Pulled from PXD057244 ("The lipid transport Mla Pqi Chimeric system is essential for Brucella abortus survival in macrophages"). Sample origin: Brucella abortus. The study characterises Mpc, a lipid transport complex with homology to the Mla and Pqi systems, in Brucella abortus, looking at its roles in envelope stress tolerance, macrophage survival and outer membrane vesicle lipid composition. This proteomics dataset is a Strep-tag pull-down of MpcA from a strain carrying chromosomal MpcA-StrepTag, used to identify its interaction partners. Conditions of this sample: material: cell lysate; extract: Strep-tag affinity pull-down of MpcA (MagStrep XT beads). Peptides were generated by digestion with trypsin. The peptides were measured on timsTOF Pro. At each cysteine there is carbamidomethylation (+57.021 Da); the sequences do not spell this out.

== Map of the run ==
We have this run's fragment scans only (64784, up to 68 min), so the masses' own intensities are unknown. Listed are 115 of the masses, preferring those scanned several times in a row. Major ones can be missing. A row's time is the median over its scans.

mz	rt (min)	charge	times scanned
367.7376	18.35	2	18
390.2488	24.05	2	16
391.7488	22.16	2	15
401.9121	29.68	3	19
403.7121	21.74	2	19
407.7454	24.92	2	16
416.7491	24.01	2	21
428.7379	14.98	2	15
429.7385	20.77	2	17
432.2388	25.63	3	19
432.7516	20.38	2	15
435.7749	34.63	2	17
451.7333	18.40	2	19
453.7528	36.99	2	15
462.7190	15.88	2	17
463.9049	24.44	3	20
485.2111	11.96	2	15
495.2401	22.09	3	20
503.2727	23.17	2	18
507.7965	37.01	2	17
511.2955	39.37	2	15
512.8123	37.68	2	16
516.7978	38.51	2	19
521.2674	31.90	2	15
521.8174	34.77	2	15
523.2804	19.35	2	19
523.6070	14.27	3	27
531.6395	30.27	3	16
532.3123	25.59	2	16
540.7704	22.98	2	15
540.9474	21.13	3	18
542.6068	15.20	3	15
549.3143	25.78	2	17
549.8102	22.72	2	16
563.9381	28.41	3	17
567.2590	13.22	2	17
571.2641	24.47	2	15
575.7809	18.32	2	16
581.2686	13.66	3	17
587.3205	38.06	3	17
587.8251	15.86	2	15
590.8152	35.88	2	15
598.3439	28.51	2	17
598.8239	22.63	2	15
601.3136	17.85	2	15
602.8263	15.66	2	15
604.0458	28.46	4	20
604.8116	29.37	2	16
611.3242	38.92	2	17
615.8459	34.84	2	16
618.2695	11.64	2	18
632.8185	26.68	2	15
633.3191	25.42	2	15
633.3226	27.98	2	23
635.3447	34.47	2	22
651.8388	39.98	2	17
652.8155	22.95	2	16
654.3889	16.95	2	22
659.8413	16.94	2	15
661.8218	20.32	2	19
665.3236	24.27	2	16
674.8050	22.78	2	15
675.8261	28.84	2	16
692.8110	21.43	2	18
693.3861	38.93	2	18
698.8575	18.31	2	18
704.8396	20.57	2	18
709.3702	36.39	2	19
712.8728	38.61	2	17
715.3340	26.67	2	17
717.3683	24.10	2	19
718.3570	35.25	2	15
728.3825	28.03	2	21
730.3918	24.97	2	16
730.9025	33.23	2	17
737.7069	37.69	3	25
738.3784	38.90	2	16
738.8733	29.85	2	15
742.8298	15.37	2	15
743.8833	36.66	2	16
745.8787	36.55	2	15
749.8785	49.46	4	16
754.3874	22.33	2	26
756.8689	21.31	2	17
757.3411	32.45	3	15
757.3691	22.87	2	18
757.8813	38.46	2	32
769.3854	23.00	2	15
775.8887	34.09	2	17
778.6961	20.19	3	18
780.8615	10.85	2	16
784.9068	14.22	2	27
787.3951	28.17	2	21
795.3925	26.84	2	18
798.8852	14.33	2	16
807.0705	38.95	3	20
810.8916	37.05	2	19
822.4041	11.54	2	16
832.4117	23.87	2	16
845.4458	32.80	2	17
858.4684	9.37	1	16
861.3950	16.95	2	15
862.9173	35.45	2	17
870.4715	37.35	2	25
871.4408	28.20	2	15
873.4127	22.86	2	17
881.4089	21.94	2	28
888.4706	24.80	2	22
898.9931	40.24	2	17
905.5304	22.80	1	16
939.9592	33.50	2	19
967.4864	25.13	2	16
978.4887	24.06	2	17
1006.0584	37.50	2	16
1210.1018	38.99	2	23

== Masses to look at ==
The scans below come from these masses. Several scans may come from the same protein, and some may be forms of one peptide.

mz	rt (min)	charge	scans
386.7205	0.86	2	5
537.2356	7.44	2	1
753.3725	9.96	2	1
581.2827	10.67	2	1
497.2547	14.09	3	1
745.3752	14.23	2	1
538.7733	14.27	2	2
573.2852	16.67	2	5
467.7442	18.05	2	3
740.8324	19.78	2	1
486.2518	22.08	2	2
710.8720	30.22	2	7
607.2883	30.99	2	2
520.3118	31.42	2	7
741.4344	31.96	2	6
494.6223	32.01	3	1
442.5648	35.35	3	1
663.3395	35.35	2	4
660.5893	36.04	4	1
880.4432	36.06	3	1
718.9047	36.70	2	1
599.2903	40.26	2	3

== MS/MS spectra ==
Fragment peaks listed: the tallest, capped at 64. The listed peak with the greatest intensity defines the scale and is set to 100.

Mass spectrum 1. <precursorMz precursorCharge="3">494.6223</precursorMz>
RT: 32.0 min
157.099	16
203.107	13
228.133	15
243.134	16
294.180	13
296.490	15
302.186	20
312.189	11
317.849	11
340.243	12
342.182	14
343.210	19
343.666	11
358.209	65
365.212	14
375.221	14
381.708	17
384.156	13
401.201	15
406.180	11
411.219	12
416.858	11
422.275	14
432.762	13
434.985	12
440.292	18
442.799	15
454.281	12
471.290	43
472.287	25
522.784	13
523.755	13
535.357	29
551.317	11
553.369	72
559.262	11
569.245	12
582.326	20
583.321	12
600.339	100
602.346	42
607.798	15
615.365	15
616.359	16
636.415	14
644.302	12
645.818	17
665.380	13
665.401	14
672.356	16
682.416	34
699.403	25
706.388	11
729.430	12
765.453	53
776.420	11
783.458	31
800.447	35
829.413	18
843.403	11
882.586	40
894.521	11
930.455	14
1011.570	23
Proposed peptide: KPLTIETVEIGGPK
Estimated probability: 0.99
Lower-ranked matches: nothing close
From: S-(hydroxymethyl)glutathione dehydrogenase (BruAb1_0127, Q57FP2)
Annotation:
- 600.34: y6
- 553.37: b5
- 358.21: y4
- 765.45: b7-H2O
- 471.29: y5
- 800.45: y8
- 682.42: b6
- 783.46: b7
- 535.36: b5-H2O
- 699.40: y7
- 1011.57: b9
- 582.33: y6-H2O
- 440.29: b4
- 243.13: IE internal
- 228.13: IGG internal
- 422.28: b4-H2O
- 432.76: b8-H2O 2+
- 665.38: b6-NH3

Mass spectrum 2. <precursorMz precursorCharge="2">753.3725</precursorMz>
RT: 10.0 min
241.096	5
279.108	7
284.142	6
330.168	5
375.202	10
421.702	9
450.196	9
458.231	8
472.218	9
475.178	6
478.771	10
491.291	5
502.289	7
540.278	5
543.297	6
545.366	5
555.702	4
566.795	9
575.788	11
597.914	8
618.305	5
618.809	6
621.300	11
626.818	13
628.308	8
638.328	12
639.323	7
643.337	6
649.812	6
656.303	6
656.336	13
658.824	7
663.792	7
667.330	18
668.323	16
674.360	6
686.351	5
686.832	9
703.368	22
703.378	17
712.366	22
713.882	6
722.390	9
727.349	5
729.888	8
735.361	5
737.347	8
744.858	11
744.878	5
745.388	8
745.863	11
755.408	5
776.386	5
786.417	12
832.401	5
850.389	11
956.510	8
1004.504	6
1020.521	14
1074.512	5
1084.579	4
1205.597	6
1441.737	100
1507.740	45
Proposed peptide: ATQGQGLM[+15.9949]PDKTSR
Estimated probability: 0.90
Lower-ranked matches: nothing close
From: S-(hydroxymethyl)glutathione dehydrogenase (BruAb1_0127, Q57FP2)
Annotation:
- 667.33: y12 2+
- 703.38: y6
- 1020.52: y9
- 656.34: b7
- 786.42: y7-CH4SO
- 638.33: b7-H2O
- 744.86: p-NH3 2+
- 956.51: y9-CH4SO
- 658.82: y12-NH3 2+
- 1205.60: y11
- 491.29: y4
- 832.40: y7-H2O
- 686.35: y6-NH3
- 1084.58: y10-CH4SO

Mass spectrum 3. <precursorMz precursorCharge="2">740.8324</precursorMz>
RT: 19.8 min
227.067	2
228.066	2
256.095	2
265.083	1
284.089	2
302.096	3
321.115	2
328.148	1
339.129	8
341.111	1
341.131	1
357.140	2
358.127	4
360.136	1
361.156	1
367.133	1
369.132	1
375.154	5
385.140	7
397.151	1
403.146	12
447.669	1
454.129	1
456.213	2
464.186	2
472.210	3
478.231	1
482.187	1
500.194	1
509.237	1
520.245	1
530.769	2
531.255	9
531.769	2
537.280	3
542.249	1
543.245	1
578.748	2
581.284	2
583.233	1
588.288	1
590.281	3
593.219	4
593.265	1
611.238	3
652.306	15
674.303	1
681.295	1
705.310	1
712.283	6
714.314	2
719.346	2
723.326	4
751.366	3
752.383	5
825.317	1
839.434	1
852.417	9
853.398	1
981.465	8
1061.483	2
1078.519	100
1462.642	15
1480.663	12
Proposed peptide: EDGTPETVDQYAR
Estimated probability: 0.99
Lower-ranked matches: nothing close
From: Cytochrome c1 (BruAb1_1530, Q57BX6)
Annotation:
- 1078.52: y9
- 652.31: y5
- 403.15: b4
- 852.42: y7
- 531.26: y9-NH3 2+
- 981.47: y8
- 385.14: b4-H2O
- 712.28: b7-H2O
- 751.37: y6
- 537.28: y4
- 590.28: y10 2+
- 611.24: b6-H2O
- 302.10: b3
- 1061.48: y9-NH3
- 581.28: y10-H2O 2+
- 227.07: b2-H2O
- 284.09: b3-H2O
- 328.15: TPE internal
- 482.19: b5-H2O
- 500.19: b5
- 520.25: y4-NH3

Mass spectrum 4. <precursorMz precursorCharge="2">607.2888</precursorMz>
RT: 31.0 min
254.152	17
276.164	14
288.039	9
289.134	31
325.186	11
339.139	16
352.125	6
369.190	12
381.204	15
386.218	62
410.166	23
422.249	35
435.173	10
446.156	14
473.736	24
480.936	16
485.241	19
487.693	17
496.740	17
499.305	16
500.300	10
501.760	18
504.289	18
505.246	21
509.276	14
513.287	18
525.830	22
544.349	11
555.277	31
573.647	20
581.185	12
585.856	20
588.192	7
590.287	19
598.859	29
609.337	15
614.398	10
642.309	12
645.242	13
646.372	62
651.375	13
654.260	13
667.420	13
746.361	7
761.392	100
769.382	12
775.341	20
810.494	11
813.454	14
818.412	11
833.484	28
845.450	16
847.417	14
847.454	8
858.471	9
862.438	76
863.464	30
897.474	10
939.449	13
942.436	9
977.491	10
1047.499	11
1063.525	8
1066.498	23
Proposed peptide: FGM[+15.9949]TDFINPR
Estimated probability: 0.99
Lower-ranked matches: nothing close
From: S-(hydroxymethyl)glutathione dehydrogenase (BruAb1_0127, Q57FP2)
Annotation:
- 761.39: y6
- 862.44: y7
- 646.37: y5
- 386.22: y3
- 1066.50: y9
- 505.25: y8 2+
- 496.74: y8-NH3 2+
- 499.31: y4
- 381.20: y6 2+
- 369.19: y3-NH3
- 435.17: b4-H2O

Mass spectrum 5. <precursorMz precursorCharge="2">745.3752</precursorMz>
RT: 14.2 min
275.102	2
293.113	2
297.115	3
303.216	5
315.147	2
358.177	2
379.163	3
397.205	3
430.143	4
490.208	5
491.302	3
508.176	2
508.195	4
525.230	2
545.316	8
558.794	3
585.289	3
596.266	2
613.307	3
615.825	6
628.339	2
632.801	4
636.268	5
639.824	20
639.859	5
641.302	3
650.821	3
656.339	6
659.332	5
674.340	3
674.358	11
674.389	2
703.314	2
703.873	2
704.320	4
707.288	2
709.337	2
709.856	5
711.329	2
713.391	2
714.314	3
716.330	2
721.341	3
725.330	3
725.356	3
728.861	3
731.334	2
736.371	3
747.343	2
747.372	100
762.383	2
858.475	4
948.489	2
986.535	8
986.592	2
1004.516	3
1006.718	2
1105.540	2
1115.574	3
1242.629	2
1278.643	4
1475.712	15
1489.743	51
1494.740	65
Compared with scan 2, this peptide measures about 15.99 Da lighter. Shared peaks include scan 2's b7 and y4. Moved by the same mass, divided by the ion's charge: scan 2's y9 to 1004.52, y12 2+ to 659.33.
Proposed peptide: ATQGQGLMPDKTSR
Estimated probability: 0.90
Lower-ranked matches: nothing close
From: S-(hydroxymethyl)glutathione dehydrogenase (BruAb1_0127, Q57FP2)
Annotation:
- 1489.74: p
- 656.34: b7
- 659.33: y12 2+
- 709.86: y13 2+
- 1004.52: y9
- 736.37: p-H2O 2+
- 491.30: y4
- 650.82: y12-NH3 2+
- 358.18: b4
- 628.34: a7

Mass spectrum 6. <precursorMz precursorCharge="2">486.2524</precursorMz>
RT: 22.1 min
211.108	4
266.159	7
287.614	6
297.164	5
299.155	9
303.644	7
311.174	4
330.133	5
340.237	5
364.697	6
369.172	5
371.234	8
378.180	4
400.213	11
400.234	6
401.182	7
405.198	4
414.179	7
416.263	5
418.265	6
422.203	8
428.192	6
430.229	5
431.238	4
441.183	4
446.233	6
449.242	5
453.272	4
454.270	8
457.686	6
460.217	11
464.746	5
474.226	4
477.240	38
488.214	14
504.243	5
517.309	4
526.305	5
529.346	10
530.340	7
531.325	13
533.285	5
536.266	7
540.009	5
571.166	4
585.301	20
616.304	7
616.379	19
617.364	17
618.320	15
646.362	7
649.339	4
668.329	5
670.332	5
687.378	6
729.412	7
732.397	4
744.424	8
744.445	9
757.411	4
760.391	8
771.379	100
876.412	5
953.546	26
Proposed peptide: SIWSDVKH
Estimated probability: 0.90
Lower-ranked matches: nothing close
From: Cytochrome c1 (BruAb1_1530, Q57BX6)
Annotation:
- 771.38: y6
- 477.24: p-H2O 2+
- 585.30: y5
- 488.21: WSDV internal
- 266.16: y2-H2O
- 430.23: SDVK internal
- 670.33: b6-H2O
- 474.23: b4

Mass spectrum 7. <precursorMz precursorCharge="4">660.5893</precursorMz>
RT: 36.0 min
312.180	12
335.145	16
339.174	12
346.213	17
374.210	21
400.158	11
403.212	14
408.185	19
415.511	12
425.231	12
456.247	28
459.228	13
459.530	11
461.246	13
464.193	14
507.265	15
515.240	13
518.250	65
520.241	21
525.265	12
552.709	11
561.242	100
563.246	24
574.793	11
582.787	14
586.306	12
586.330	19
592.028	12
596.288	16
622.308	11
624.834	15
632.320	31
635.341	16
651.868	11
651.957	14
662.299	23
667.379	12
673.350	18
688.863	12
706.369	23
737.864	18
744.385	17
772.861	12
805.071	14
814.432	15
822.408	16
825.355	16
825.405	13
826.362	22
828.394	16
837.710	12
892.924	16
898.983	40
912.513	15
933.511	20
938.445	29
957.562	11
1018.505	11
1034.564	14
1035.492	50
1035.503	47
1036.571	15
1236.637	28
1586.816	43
Proposed peptide: EVGADVTSVKPGDHVIPLYTPECR
Estimated probability: 0.90
Lower-ranked matches: nothing close
From: S-(hydroxymethyl)glutathione dehydrogenase (BruAb1_0127, Q57FP2)
Annotation:
- 561.24: y4
- 518.25: y8 2+
- 1035.49: y8
- 1586.82: b16-H2O
- 898.98: b18-H2O 2+
- 938.45: y7
- 662.30: y5
- 374.21: PLY internal
- 737.86: b15-NH3 2+
- 335.15: y2
- 822.41: b23 3+
- 825.36: y6
- 464.19: y3
- 574.79: y9 2+

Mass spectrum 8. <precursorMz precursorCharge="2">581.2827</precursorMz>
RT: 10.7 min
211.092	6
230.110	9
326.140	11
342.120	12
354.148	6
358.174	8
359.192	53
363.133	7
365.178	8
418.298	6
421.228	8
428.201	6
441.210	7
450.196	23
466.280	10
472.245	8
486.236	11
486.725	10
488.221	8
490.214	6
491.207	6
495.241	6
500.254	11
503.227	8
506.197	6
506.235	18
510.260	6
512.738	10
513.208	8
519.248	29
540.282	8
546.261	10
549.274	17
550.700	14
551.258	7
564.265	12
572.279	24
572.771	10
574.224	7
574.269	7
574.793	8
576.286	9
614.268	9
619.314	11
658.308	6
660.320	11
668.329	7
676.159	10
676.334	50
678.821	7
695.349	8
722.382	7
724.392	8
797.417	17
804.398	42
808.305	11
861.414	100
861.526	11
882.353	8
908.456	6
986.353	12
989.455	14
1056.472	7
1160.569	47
Relative to scan 2, this peptide measures about 344.18 Da lighter. Shifted by that mass, divided by the ion's charge: that scan's y6 to 359.19 (y3 here), y9 to 676.33 (y6 here), y11 to 861.41 (y8 here), y12 2+ to 495.24 (y9 2+ here).
Proposed peptide: ATQGQGLM[+15.9949]PDK
Estimated probability: 0.99
Lower-ranked matches: nothing close
From: S-(hydroxymethyl)glutathione dehydrogenase (BruAb1_0127, Q57FP2)
Annotation:
- 861.41: y8
- 359.19: y3
- 676.33: y6
- 804.40: y7
- 572.28: p-H2O 2+
- 506.24: y4
- 797.42: y8-CH4SO
- 989.46: y9
- 486.24: b5
- 619.31: y5
- 486.73: y9-NH3 2+
- 572.77: p-NH3 2+
- 488.22: y4-H2O
- 358.17: b4
- 495.24: y9 2+

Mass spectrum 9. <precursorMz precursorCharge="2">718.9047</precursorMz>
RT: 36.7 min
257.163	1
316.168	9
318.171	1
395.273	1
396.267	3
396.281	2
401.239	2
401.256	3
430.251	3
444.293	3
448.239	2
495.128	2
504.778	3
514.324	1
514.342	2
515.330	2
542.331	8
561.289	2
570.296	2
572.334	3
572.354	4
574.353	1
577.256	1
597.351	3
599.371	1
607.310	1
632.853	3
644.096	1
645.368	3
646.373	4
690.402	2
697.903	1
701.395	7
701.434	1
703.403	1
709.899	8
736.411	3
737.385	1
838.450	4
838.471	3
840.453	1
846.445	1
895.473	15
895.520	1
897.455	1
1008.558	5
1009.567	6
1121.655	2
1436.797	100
Proposed peptide: FPAILGHEGAGIVR
Estimated probability: 0.99
Lower-ranked matches: nothing close
From: S-(hydroxymethyl)glutathione dehydrogenase (BruAb1_0127, Q57FP2)
Annotation:
- 1436.80: p
- 895.47: y9
- 316.17: b3
- 542.33: b5
- 709.90: p-H2O 2+
- 701.40: y7
- 1008.56: y10
- 838.45: y8
- 572.35: y6
- 504.78: y10 2+
- 736.41: b7
- 444.29: y4
- 645.37: y13 2+
- 448.24: y9 2+
- 1121.66: y11
- 515.33: y5
- 514.34: a5
- 257.16: y2-NH3

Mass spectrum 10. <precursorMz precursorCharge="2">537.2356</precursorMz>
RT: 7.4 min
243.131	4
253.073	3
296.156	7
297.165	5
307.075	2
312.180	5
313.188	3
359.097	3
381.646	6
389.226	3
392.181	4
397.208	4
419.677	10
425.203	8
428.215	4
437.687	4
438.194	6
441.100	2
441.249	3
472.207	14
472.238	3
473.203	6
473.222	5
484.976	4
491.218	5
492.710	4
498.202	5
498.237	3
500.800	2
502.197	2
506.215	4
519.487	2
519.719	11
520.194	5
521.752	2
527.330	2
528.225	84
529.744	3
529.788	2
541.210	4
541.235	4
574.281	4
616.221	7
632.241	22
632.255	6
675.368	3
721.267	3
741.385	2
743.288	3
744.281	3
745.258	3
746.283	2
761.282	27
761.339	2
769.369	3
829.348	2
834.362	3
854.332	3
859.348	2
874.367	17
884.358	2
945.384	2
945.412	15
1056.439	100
Proposed peptide: QALECCHR
Estimated probability: 0.99
Lower-ranked matches: nothing close
From: S-(hydroxymethyl)glutathione dehydrogenase (BruAb1_0127, Q57FP2)
Annotation:
- 528.23: p-H2O 2+
- 761.28: y5
- 632.24: y4
- 874.37: y6
- 945.41: y7
- 472.21: y3
- 425.20: b4-NH3
- 296.16: b3-NH3
- 473.20: y7 2+
- 312.18: y2
- 437.69: y6 2+
- 313.19: b3
- 744.28: b6-H2O
- 745.26: b6-NH3

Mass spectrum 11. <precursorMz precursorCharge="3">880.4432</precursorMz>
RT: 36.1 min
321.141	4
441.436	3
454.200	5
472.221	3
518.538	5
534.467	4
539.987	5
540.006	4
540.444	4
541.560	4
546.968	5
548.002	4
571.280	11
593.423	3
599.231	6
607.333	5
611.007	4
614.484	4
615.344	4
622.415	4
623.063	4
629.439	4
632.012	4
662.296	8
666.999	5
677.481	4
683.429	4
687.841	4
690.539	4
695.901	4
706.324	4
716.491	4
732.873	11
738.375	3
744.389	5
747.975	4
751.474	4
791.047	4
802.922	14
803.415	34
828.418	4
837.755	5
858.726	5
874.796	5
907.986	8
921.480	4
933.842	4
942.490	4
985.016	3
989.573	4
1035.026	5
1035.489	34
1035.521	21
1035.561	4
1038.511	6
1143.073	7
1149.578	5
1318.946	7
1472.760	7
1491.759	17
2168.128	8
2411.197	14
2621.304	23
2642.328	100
Proposed peptide: EVGADVTSVKPGDHVIPLYTPECR
Estimated probability: 0.90
Lower-ranked matches: nothing close
From: S-(hydroxymethyl)glutathione dehydrogenase (BruAb1_0127, Q57FP2)
Annotation:
- 1035.49: y8
- 1491.76: b15
- 2411.20: y22
- 802.92: b16 2+
- 571.28: b6
- 2168.13: y19
- 662.30: y5
- 907.99: b18 2+
- 454.20: b5-H2O
- 1035.03: y18 2+
- 687.84: b14-H2O 2+

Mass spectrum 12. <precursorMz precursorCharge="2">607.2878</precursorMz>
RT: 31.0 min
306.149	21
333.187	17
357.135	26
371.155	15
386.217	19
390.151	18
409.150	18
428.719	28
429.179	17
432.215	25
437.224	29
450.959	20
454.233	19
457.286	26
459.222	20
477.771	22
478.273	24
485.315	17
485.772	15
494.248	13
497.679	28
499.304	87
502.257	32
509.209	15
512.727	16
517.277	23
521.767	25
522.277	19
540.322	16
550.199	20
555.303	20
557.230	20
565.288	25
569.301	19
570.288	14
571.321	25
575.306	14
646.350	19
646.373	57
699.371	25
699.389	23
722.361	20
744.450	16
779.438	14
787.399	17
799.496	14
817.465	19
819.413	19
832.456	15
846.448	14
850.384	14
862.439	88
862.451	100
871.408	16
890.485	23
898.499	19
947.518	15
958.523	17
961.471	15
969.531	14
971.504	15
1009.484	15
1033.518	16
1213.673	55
The same precursor as scan 4 and at about the same time. Recurring here: that scan's y3, y4, y5 and y7.
Proposed peptide: FGM[+15.9949]TDFINPR
Estimated probability: 0.99
Lower-ranked matches: nothing close
From: S-(hydroxymethyl)glutathione dehydrogenase (BruAb1_0127, Q57FP2)
Annotation:
- 862.44: y7
- 499.30: y4
- 646.37: y5
- 550.20: b5-H2O
- 386.22: y3
- 1009.48: y8

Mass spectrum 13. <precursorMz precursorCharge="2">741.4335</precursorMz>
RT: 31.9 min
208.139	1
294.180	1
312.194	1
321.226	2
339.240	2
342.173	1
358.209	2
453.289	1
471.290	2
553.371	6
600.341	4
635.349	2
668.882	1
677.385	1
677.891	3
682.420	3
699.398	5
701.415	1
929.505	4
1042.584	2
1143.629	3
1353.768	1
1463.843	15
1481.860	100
Same neutral mass as scan 1, at another charge and at about the same time. The peaks in common include scan 1's b5, b6, y4, y5, y6 and y7.
Proposed peptide: KPLTIETVEIGGPK
Estimated probability: 0.99
Lower-ranked matches: nothing close
From: S-(hydroxymethyl)glutathione dehydrogenase (BruAb1_0127, Q57FP2)
Annotation:
- 1481.86: p
- 553.37: b5
- 699.40: y7
- 929.51: y9
- 600.34: y6
- 1143.63: y11
- 682.42: b6
- 339.24: b3
- 471.29: y5
- 1042.58: y10
- 358.21: y4
- 321.23: b3-H2O
- 312.19: PLT internal
- 677.39: y13 2+
- 294.18: PLT-H2O internal
- 1353.77: y13
- 668.88: y13-NH3 2+

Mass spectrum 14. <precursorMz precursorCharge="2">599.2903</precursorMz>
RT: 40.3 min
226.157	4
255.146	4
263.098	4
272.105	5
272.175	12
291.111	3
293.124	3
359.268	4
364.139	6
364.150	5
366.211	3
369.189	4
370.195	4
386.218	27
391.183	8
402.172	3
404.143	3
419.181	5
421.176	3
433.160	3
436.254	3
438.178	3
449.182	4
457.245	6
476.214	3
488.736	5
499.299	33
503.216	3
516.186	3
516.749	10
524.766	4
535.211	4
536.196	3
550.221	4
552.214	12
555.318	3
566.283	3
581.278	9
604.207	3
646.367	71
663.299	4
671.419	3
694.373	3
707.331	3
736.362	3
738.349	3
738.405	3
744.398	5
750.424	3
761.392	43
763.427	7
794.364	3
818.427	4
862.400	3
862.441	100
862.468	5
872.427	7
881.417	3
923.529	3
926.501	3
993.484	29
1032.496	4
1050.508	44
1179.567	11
Compared with scan 12, the neutral mass is about 15.99 Da lighter. Recurring here: that scan's y3, y4, y5 and y7. Shifted by that mass: that scan's y8 to 993.48.
Proposed peptide: FGMTDFINPR
Estimated probability: 0.99
Lower-ranked matches: nothing close
From: S-(hydroxymethyl)glutathione dehydrogenase (BruAb1_0127, Q57FP2)
Annotation:
- 862.44: y7
- 646.37: y5
- 1050.51: y9
- 761.39: y6
- 499.30: y4
- 993.48: y8
- 386.22: y3
- 552.21: b5
- 272.18: y2
- 516.75: y9-H2O 2+
- 419.18: b4-H2O
- 488.74: y8-NH3 2+
- 364.15: TDF internal
- 255.15: y2-NH3
- 1032.50: y9-H2O
- 369.19: y3-NH3
- 794.36: b7-H2O

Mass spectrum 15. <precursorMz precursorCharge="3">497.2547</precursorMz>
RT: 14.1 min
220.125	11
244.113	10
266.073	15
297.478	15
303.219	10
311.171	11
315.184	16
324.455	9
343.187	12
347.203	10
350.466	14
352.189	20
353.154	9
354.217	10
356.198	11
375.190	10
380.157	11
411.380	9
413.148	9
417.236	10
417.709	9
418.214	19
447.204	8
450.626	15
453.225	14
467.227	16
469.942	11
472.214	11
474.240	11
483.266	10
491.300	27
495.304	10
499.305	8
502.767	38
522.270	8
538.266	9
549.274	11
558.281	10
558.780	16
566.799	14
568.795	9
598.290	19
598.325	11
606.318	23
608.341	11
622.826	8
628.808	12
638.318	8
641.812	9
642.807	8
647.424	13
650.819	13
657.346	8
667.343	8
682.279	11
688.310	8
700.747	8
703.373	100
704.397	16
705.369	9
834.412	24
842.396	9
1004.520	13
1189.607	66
Against scan 2, the neutral mass is about 15.99 Da lighter. The peaks in common include scan 2's y4 and y6. Moved by the same mass: scan 2's y9 to 1004.52, y11 to 1189.61.
Proposed peptide: ATQGQGLMPDKTSR
Estimated probability: 0.99
Lower-ranked matches: nothing close
From: S-(hydroxymethyl)glutathione dehydrogenase (BruAb1_0127, Q57FP2)
Annotation:
- 703.37: y6
- 1189.61: y11
- 502.77: y9 2+
- 491.30: y4
- 834.41: y7
- 606.32: y5
- 352.19: y6 2+
- 566.80: y10 2+
- 650.82: y12-NH3 2+
- 1004.52: y9
- 343.19: y6-H2O 2+
- 558.28: y10-NH3 2+
- 417.71: y7 2+
- 638.32: b7-H2O

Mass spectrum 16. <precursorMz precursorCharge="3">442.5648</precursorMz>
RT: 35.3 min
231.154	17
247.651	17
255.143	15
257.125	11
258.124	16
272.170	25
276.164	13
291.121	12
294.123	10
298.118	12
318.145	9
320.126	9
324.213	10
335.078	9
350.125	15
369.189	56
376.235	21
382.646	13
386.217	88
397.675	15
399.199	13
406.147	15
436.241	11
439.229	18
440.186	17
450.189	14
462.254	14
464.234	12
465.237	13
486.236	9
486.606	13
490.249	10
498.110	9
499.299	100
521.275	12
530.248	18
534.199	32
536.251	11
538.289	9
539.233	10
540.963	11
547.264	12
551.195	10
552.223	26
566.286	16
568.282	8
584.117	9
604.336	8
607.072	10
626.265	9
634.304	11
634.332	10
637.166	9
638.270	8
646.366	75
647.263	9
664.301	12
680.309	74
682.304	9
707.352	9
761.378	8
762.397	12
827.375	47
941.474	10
Compared with scan 14, the neutral mass is about 128.11 Da heavier. Recurring here: that scan's y2, y3, y4 and y5. Moved by the same mass: that scan's b5 to 680.31 (b6 here).
Proposed peptide: KFGMTDFINPR
Estimated probability: 0.90
Lower-ranked matches: nothing close
From: S-(hydroxymethyl)glutathione dehydrogenase (BruAb1_0127, Q57FP2)
Annotation:
- 499.30: y4
- 386.22: y3
- 646.37: y5
- 680.31: b6
- 369.19: y3-NH3
- 827.38: b7
- 272.17: y2
- 255.14: y2-NH3
- 547.26: b5-H2O
- 464.23: b4
- 436.24: a4

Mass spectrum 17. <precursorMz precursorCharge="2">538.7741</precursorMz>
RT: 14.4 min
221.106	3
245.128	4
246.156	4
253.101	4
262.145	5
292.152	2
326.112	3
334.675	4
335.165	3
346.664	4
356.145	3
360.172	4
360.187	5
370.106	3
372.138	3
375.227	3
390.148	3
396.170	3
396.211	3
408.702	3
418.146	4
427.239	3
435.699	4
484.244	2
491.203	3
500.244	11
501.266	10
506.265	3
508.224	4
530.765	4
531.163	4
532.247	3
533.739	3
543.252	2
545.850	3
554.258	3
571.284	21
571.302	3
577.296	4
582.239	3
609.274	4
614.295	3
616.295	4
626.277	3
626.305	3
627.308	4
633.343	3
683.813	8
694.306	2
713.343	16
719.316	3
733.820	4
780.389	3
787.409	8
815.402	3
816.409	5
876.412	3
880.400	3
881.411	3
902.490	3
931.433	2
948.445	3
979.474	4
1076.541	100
Proposed peptide: VREDAPFDK
Estimated probability: 0.99
Lower-ranked matches: nothing close
From: S-(hydroxymethyl)glutathione dehydrogenase (BruAb1_0127, Q57FP2)
Annotation:
- 1076.54: p
- 571.28: b5
- 500.24: b4
- 787.41: a7
- 262.15: y2
- 577.30: y5
- 334.68: b6 2+
- 346.66: y6 2+
- 506.27: y4
- 554.26: b5-NH3
- 815.40: b7
Another precursor seems to contribute: FVDHHTYPDPEQK, 3+, precursor 538.25. Ions: y4 501.27, y5 616.30, y6 713.34, y7 876.41

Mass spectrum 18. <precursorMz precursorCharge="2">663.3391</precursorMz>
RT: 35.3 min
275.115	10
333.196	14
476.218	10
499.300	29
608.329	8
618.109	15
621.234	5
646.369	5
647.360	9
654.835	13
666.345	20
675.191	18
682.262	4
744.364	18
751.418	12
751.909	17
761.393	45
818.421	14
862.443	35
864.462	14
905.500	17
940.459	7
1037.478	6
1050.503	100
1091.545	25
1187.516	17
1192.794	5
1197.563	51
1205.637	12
Relative to scan 14, this peptide measures about 128.10 Da heavier. Recurring here: scan 14's y4, y5, y6, y7 and y9.
Proposed peptide: KFGMTDFINPR
Estimated probability: 0.99
Lower-ranked matches: nothing close
From: S-(hydroxymethyl)glutathione dehydrogenase (BruAb1_0127, Q57FP2)
Annotation:
- 1050.50: y9
- 1197.56: y10
- 761.39: y6
- 862.44: y7
- 499.30: y4
- 744.36: y6-NH3
- 333.20: b3
- 654.84: p-NH3 2+
- 940.46: b8
- 1037.48: b9-NH3
- 646.37: y5

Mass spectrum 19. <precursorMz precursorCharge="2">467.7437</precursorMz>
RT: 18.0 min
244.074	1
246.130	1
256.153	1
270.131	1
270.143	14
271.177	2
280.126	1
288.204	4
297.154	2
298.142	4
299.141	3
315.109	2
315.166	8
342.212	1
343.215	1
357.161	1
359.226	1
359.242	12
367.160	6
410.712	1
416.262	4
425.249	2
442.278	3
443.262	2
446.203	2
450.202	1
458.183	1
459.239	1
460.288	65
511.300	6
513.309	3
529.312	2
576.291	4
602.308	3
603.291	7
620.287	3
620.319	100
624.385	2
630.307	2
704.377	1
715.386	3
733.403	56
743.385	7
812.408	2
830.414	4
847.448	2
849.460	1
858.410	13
Proposed peptide: SNLCTAIR
Estimated probability: 0.99
Lower-ranked matches: nothing close
From: S-(hydroxymethyl)glutathione dehydrogenase (BruAb1_0127, Q57FP2)
Annotation:
- 620.32: y5
- 460.29: y4
- 733.40: y6
- 359.24: y3
- 315.17: b3
- 603.29: y5-NH3
- 288.20: y2
- 298.14: b3-NH3
- 830.41: y7-NH3
- 715.39: y6-H2O
- 602.31: y5-H2O
- 442.28: y4-H2O
- 443.26: y4-NH3
- 297.15: b3-H2O
- 847.45: y7
- 271.18: y2-NH3
- 342.21: y3-NH3

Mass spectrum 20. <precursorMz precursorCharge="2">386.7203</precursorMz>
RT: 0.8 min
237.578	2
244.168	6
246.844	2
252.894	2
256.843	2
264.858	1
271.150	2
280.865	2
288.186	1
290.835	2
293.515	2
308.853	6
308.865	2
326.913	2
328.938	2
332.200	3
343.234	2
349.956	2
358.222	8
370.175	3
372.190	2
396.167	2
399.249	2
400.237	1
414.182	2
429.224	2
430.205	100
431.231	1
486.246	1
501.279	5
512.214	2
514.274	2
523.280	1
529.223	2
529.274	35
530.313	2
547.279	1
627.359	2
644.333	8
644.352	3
Proposed peptide: GRTDVPK
Estimated probability: 0.50
Lower-ranked matches: nothing close
From: S-(hydroxymethyl)glutathione dehydrogenase (BruAb1_0127, Q57FP2), if the peptide is right
Annotation:
- 430.21: b4
- 529.27: b5
- 244.17: y2
- 501.28: a5
- 343.23: y3
- 271.15: y5-H2O 2+

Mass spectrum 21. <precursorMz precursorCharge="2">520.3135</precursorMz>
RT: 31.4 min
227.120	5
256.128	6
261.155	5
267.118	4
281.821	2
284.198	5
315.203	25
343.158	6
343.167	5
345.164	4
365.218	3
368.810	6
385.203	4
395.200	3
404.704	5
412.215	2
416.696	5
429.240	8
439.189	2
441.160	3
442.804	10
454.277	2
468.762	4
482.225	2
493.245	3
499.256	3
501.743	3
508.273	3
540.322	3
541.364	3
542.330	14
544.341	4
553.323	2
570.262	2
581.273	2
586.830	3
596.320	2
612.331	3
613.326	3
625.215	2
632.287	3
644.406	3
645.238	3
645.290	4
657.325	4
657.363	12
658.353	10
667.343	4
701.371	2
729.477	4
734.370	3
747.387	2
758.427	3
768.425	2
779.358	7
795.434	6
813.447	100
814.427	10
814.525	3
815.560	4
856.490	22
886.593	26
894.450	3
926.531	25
Proposed peptide: IIGVDINPAK
Estimated probability: 0.99
Lower-ranked matches: nothing close
From: S-(hydroxymethyl)glutathione dehydrogenase (BruAb1_0127, Q57FP2)
Annotation:
- 813.45: y8
- 315.20: y3
- 926.53: y9
- 542.33: y5
- 657.36: y6
- 795.43: y8-H2O
- 284.20: b3
- 412.22: y4-NH3

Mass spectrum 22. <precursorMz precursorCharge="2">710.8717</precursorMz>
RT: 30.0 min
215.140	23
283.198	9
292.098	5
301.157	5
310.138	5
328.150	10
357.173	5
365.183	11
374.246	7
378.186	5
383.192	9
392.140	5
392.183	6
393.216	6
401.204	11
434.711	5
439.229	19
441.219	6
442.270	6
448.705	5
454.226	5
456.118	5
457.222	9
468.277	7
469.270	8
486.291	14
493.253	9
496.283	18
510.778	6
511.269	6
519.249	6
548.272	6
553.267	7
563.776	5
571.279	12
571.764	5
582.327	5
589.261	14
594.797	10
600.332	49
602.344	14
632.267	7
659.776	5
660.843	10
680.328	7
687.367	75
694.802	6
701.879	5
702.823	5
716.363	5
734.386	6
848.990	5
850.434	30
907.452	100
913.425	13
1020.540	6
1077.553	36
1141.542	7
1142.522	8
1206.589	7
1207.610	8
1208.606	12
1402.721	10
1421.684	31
Proposed peptide: TLEGLGYSPEQVK
Estimated probability: 0.99
Lower-ranked matches: nothing close
From: Cytochrome c1 (BruAb1_1530, Q57BX6)
Annotation:
- 907.45: y8
- 687.37: y6
- 600.33: y5
- 1077.55: y10
- 850.43: y7
- 215.14: b2
- 496.28: b5-H2O
- 401.20: b4
- 594.80: y11-H2O 2+
- 383.19: b4-H2O
- 1206.59: y11
- 374.25: y3
- 1020.54: y9
- 510.78: y9 2+
- 734.39: b7
- 454.23: y8 2+
- 582.33: y5-H2O
- 716.36: b7-H2O

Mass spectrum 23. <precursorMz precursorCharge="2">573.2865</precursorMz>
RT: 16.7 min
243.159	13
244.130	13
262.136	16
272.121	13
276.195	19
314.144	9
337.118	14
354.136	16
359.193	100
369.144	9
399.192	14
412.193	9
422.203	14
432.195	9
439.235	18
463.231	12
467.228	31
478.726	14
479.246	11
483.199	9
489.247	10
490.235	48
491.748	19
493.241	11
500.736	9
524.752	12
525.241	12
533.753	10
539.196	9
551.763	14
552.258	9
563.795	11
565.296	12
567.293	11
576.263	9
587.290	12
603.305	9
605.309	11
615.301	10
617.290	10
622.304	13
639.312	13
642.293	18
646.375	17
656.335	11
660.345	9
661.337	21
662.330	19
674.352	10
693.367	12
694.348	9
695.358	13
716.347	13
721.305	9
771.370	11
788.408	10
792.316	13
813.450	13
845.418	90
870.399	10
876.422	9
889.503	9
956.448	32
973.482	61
Relative to scan 8, the neutral mass is about 15.99 Da lighter. Shared peaks include that scan's y3. Moved by the same mass: that scan's y4 to 490.24, y6 to 660.35, y7 to 788.41, y8 to 845.42, y9 to 973.48.
Proposed peptide: ATQGQGLMPDK
Estimated probability: 0.99
Lower-ranked matches: nothing close
From: S-(hydroxymethyl)glutathione dehydrogenase (BruAb1_0127, Q57FP2)
Annotation:
- 359.19: y3
- 845.42: y8
- 973.48: y9
- 490.24: y4
- 956.45: y9-NH3
- 262.14: y2
- 478.73: y9-NH3 2+
- 244.13: y2-H2O
- 639.31: b7-NH3
- 525.24: b6-H2O
- 771.37: y7-NH3
- 656.34: b7
- 788.41: y7
- 314.14: QGQ internal
- 660.35: y6

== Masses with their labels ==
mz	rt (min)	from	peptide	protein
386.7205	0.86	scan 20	GRTDVPK (uncertain)	S-(hydroxymethyl)glutathione dehydrogenase (Q57FP2), if the peptide is right
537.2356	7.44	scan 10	QALECCHR	S-(hydroxymethyl)glutathione dehydrogenase (Q57FP2)
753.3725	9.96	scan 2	ATQGQGLM[+15.9949]PDKTSR	S-(hydroxymethyl)glutathione dehydrogenase (Q57FP2)
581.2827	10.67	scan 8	ATQGQGLM[+15.9949]PDK	S-(hydroxymethyl)glutathione dehydrogenase (Q57FP2)
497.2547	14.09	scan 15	ATQGQGLMPDKTSR	S-(hydroxymethyl)glutathione dehydrogenase (Q57FP2)
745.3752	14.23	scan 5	ATQGQGLMPDKTSR	S-(hydroxymethyl)glutathione dehydrogenase (Q57FP2)
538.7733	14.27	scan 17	VREDAPFDK	S-(hydroxymethyl)glutathione dehydrogenase (Q57FP2)
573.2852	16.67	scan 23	ATQGQGLMPDK	S-(hydroxymethyl)glutathione dehydrogenase (Q57FP2)
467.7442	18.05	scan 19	SNLCTAIR	S-(hydroxymethyl)glutathione dehydrogenase (Q57FP2)
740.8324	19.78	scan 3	EDGTPETVDQYAR	Cytochrome c1 (Q57BX6)
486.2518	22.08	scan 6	SIWSDVKH	Cytochrome c1 (Q57BX6)
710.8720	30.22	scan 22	TLEGLGYSPEQVK	Cytochrome c1 (Q57BX6)
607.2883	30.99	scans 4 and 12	FGM[+15.9949]TDFINPR	S-(hydroxymethyl)glutathione dehydrogenase (Q57FP2)
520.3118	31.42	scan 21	IIGVDINPAK	S-(hydroxymethyl)glutathione dehydrogenase (Q57FP2)
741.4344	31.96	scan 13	KPLTIETVEIGGPK	S-(hydroxymethyl)glutathione dehydrogenase (Q57FP2)
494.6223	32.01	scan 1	KPLTIETVEIGGPK	S-(hydroxymethyl)glutathione dehydrogenase (Q57FP2)
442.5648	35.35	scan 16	KFGMTDFINPR	S-(hydroxymethyl)glutathione dehydrogenase (Q57FP2)
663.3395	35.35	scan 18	KFGMTDFINPR	S-(hydroxymethyl)glutathione dehydrogenase (Q57FP2)
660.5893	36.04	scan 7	EVGADVTSVKPGDHVIPLYTPECR	S-(hydroxymethyl)glutathione dehydrogenase (Q57FP2)
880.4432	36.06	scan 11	EVGADVTSVKPGDHVIPLYTPECR	S-(hydroxymethyl)glutathione dehydrogenase (Q57FP2)
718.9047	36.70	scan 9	FPAILGHEGAGIVR	S-(hydroxymethyl)glutathione dehydrogenase (Q57FP2)
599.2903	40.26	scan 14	FGMTDFINPR	S-(hydroxymethyl)glutathione dehydrogenase (Q57FP2)

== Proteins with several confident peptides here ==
- Scans 1, 2, 4, 5, 7, 8, 9, 10, 11, 12, 13, 14, 15, 16, 17, 18, 19, 21 and 23: 11 peptides of S-(hydroxymethyl)glutathione dehydrogenase (BruAb1_0127, Q57FP2). These scans cover residues 13-26, 56-93, 103-124, 155-163, 214-223, 229-239 and 273-280 of its 370 residues. Scan 20 may belong here too.
- Scans 3, 6 and 22: 3 peptides of Cytochrome c1 (BruAb1_1530, Q57BX6). These scans cover residues 93-105, 235-247 and 288-295 of its 295 residues.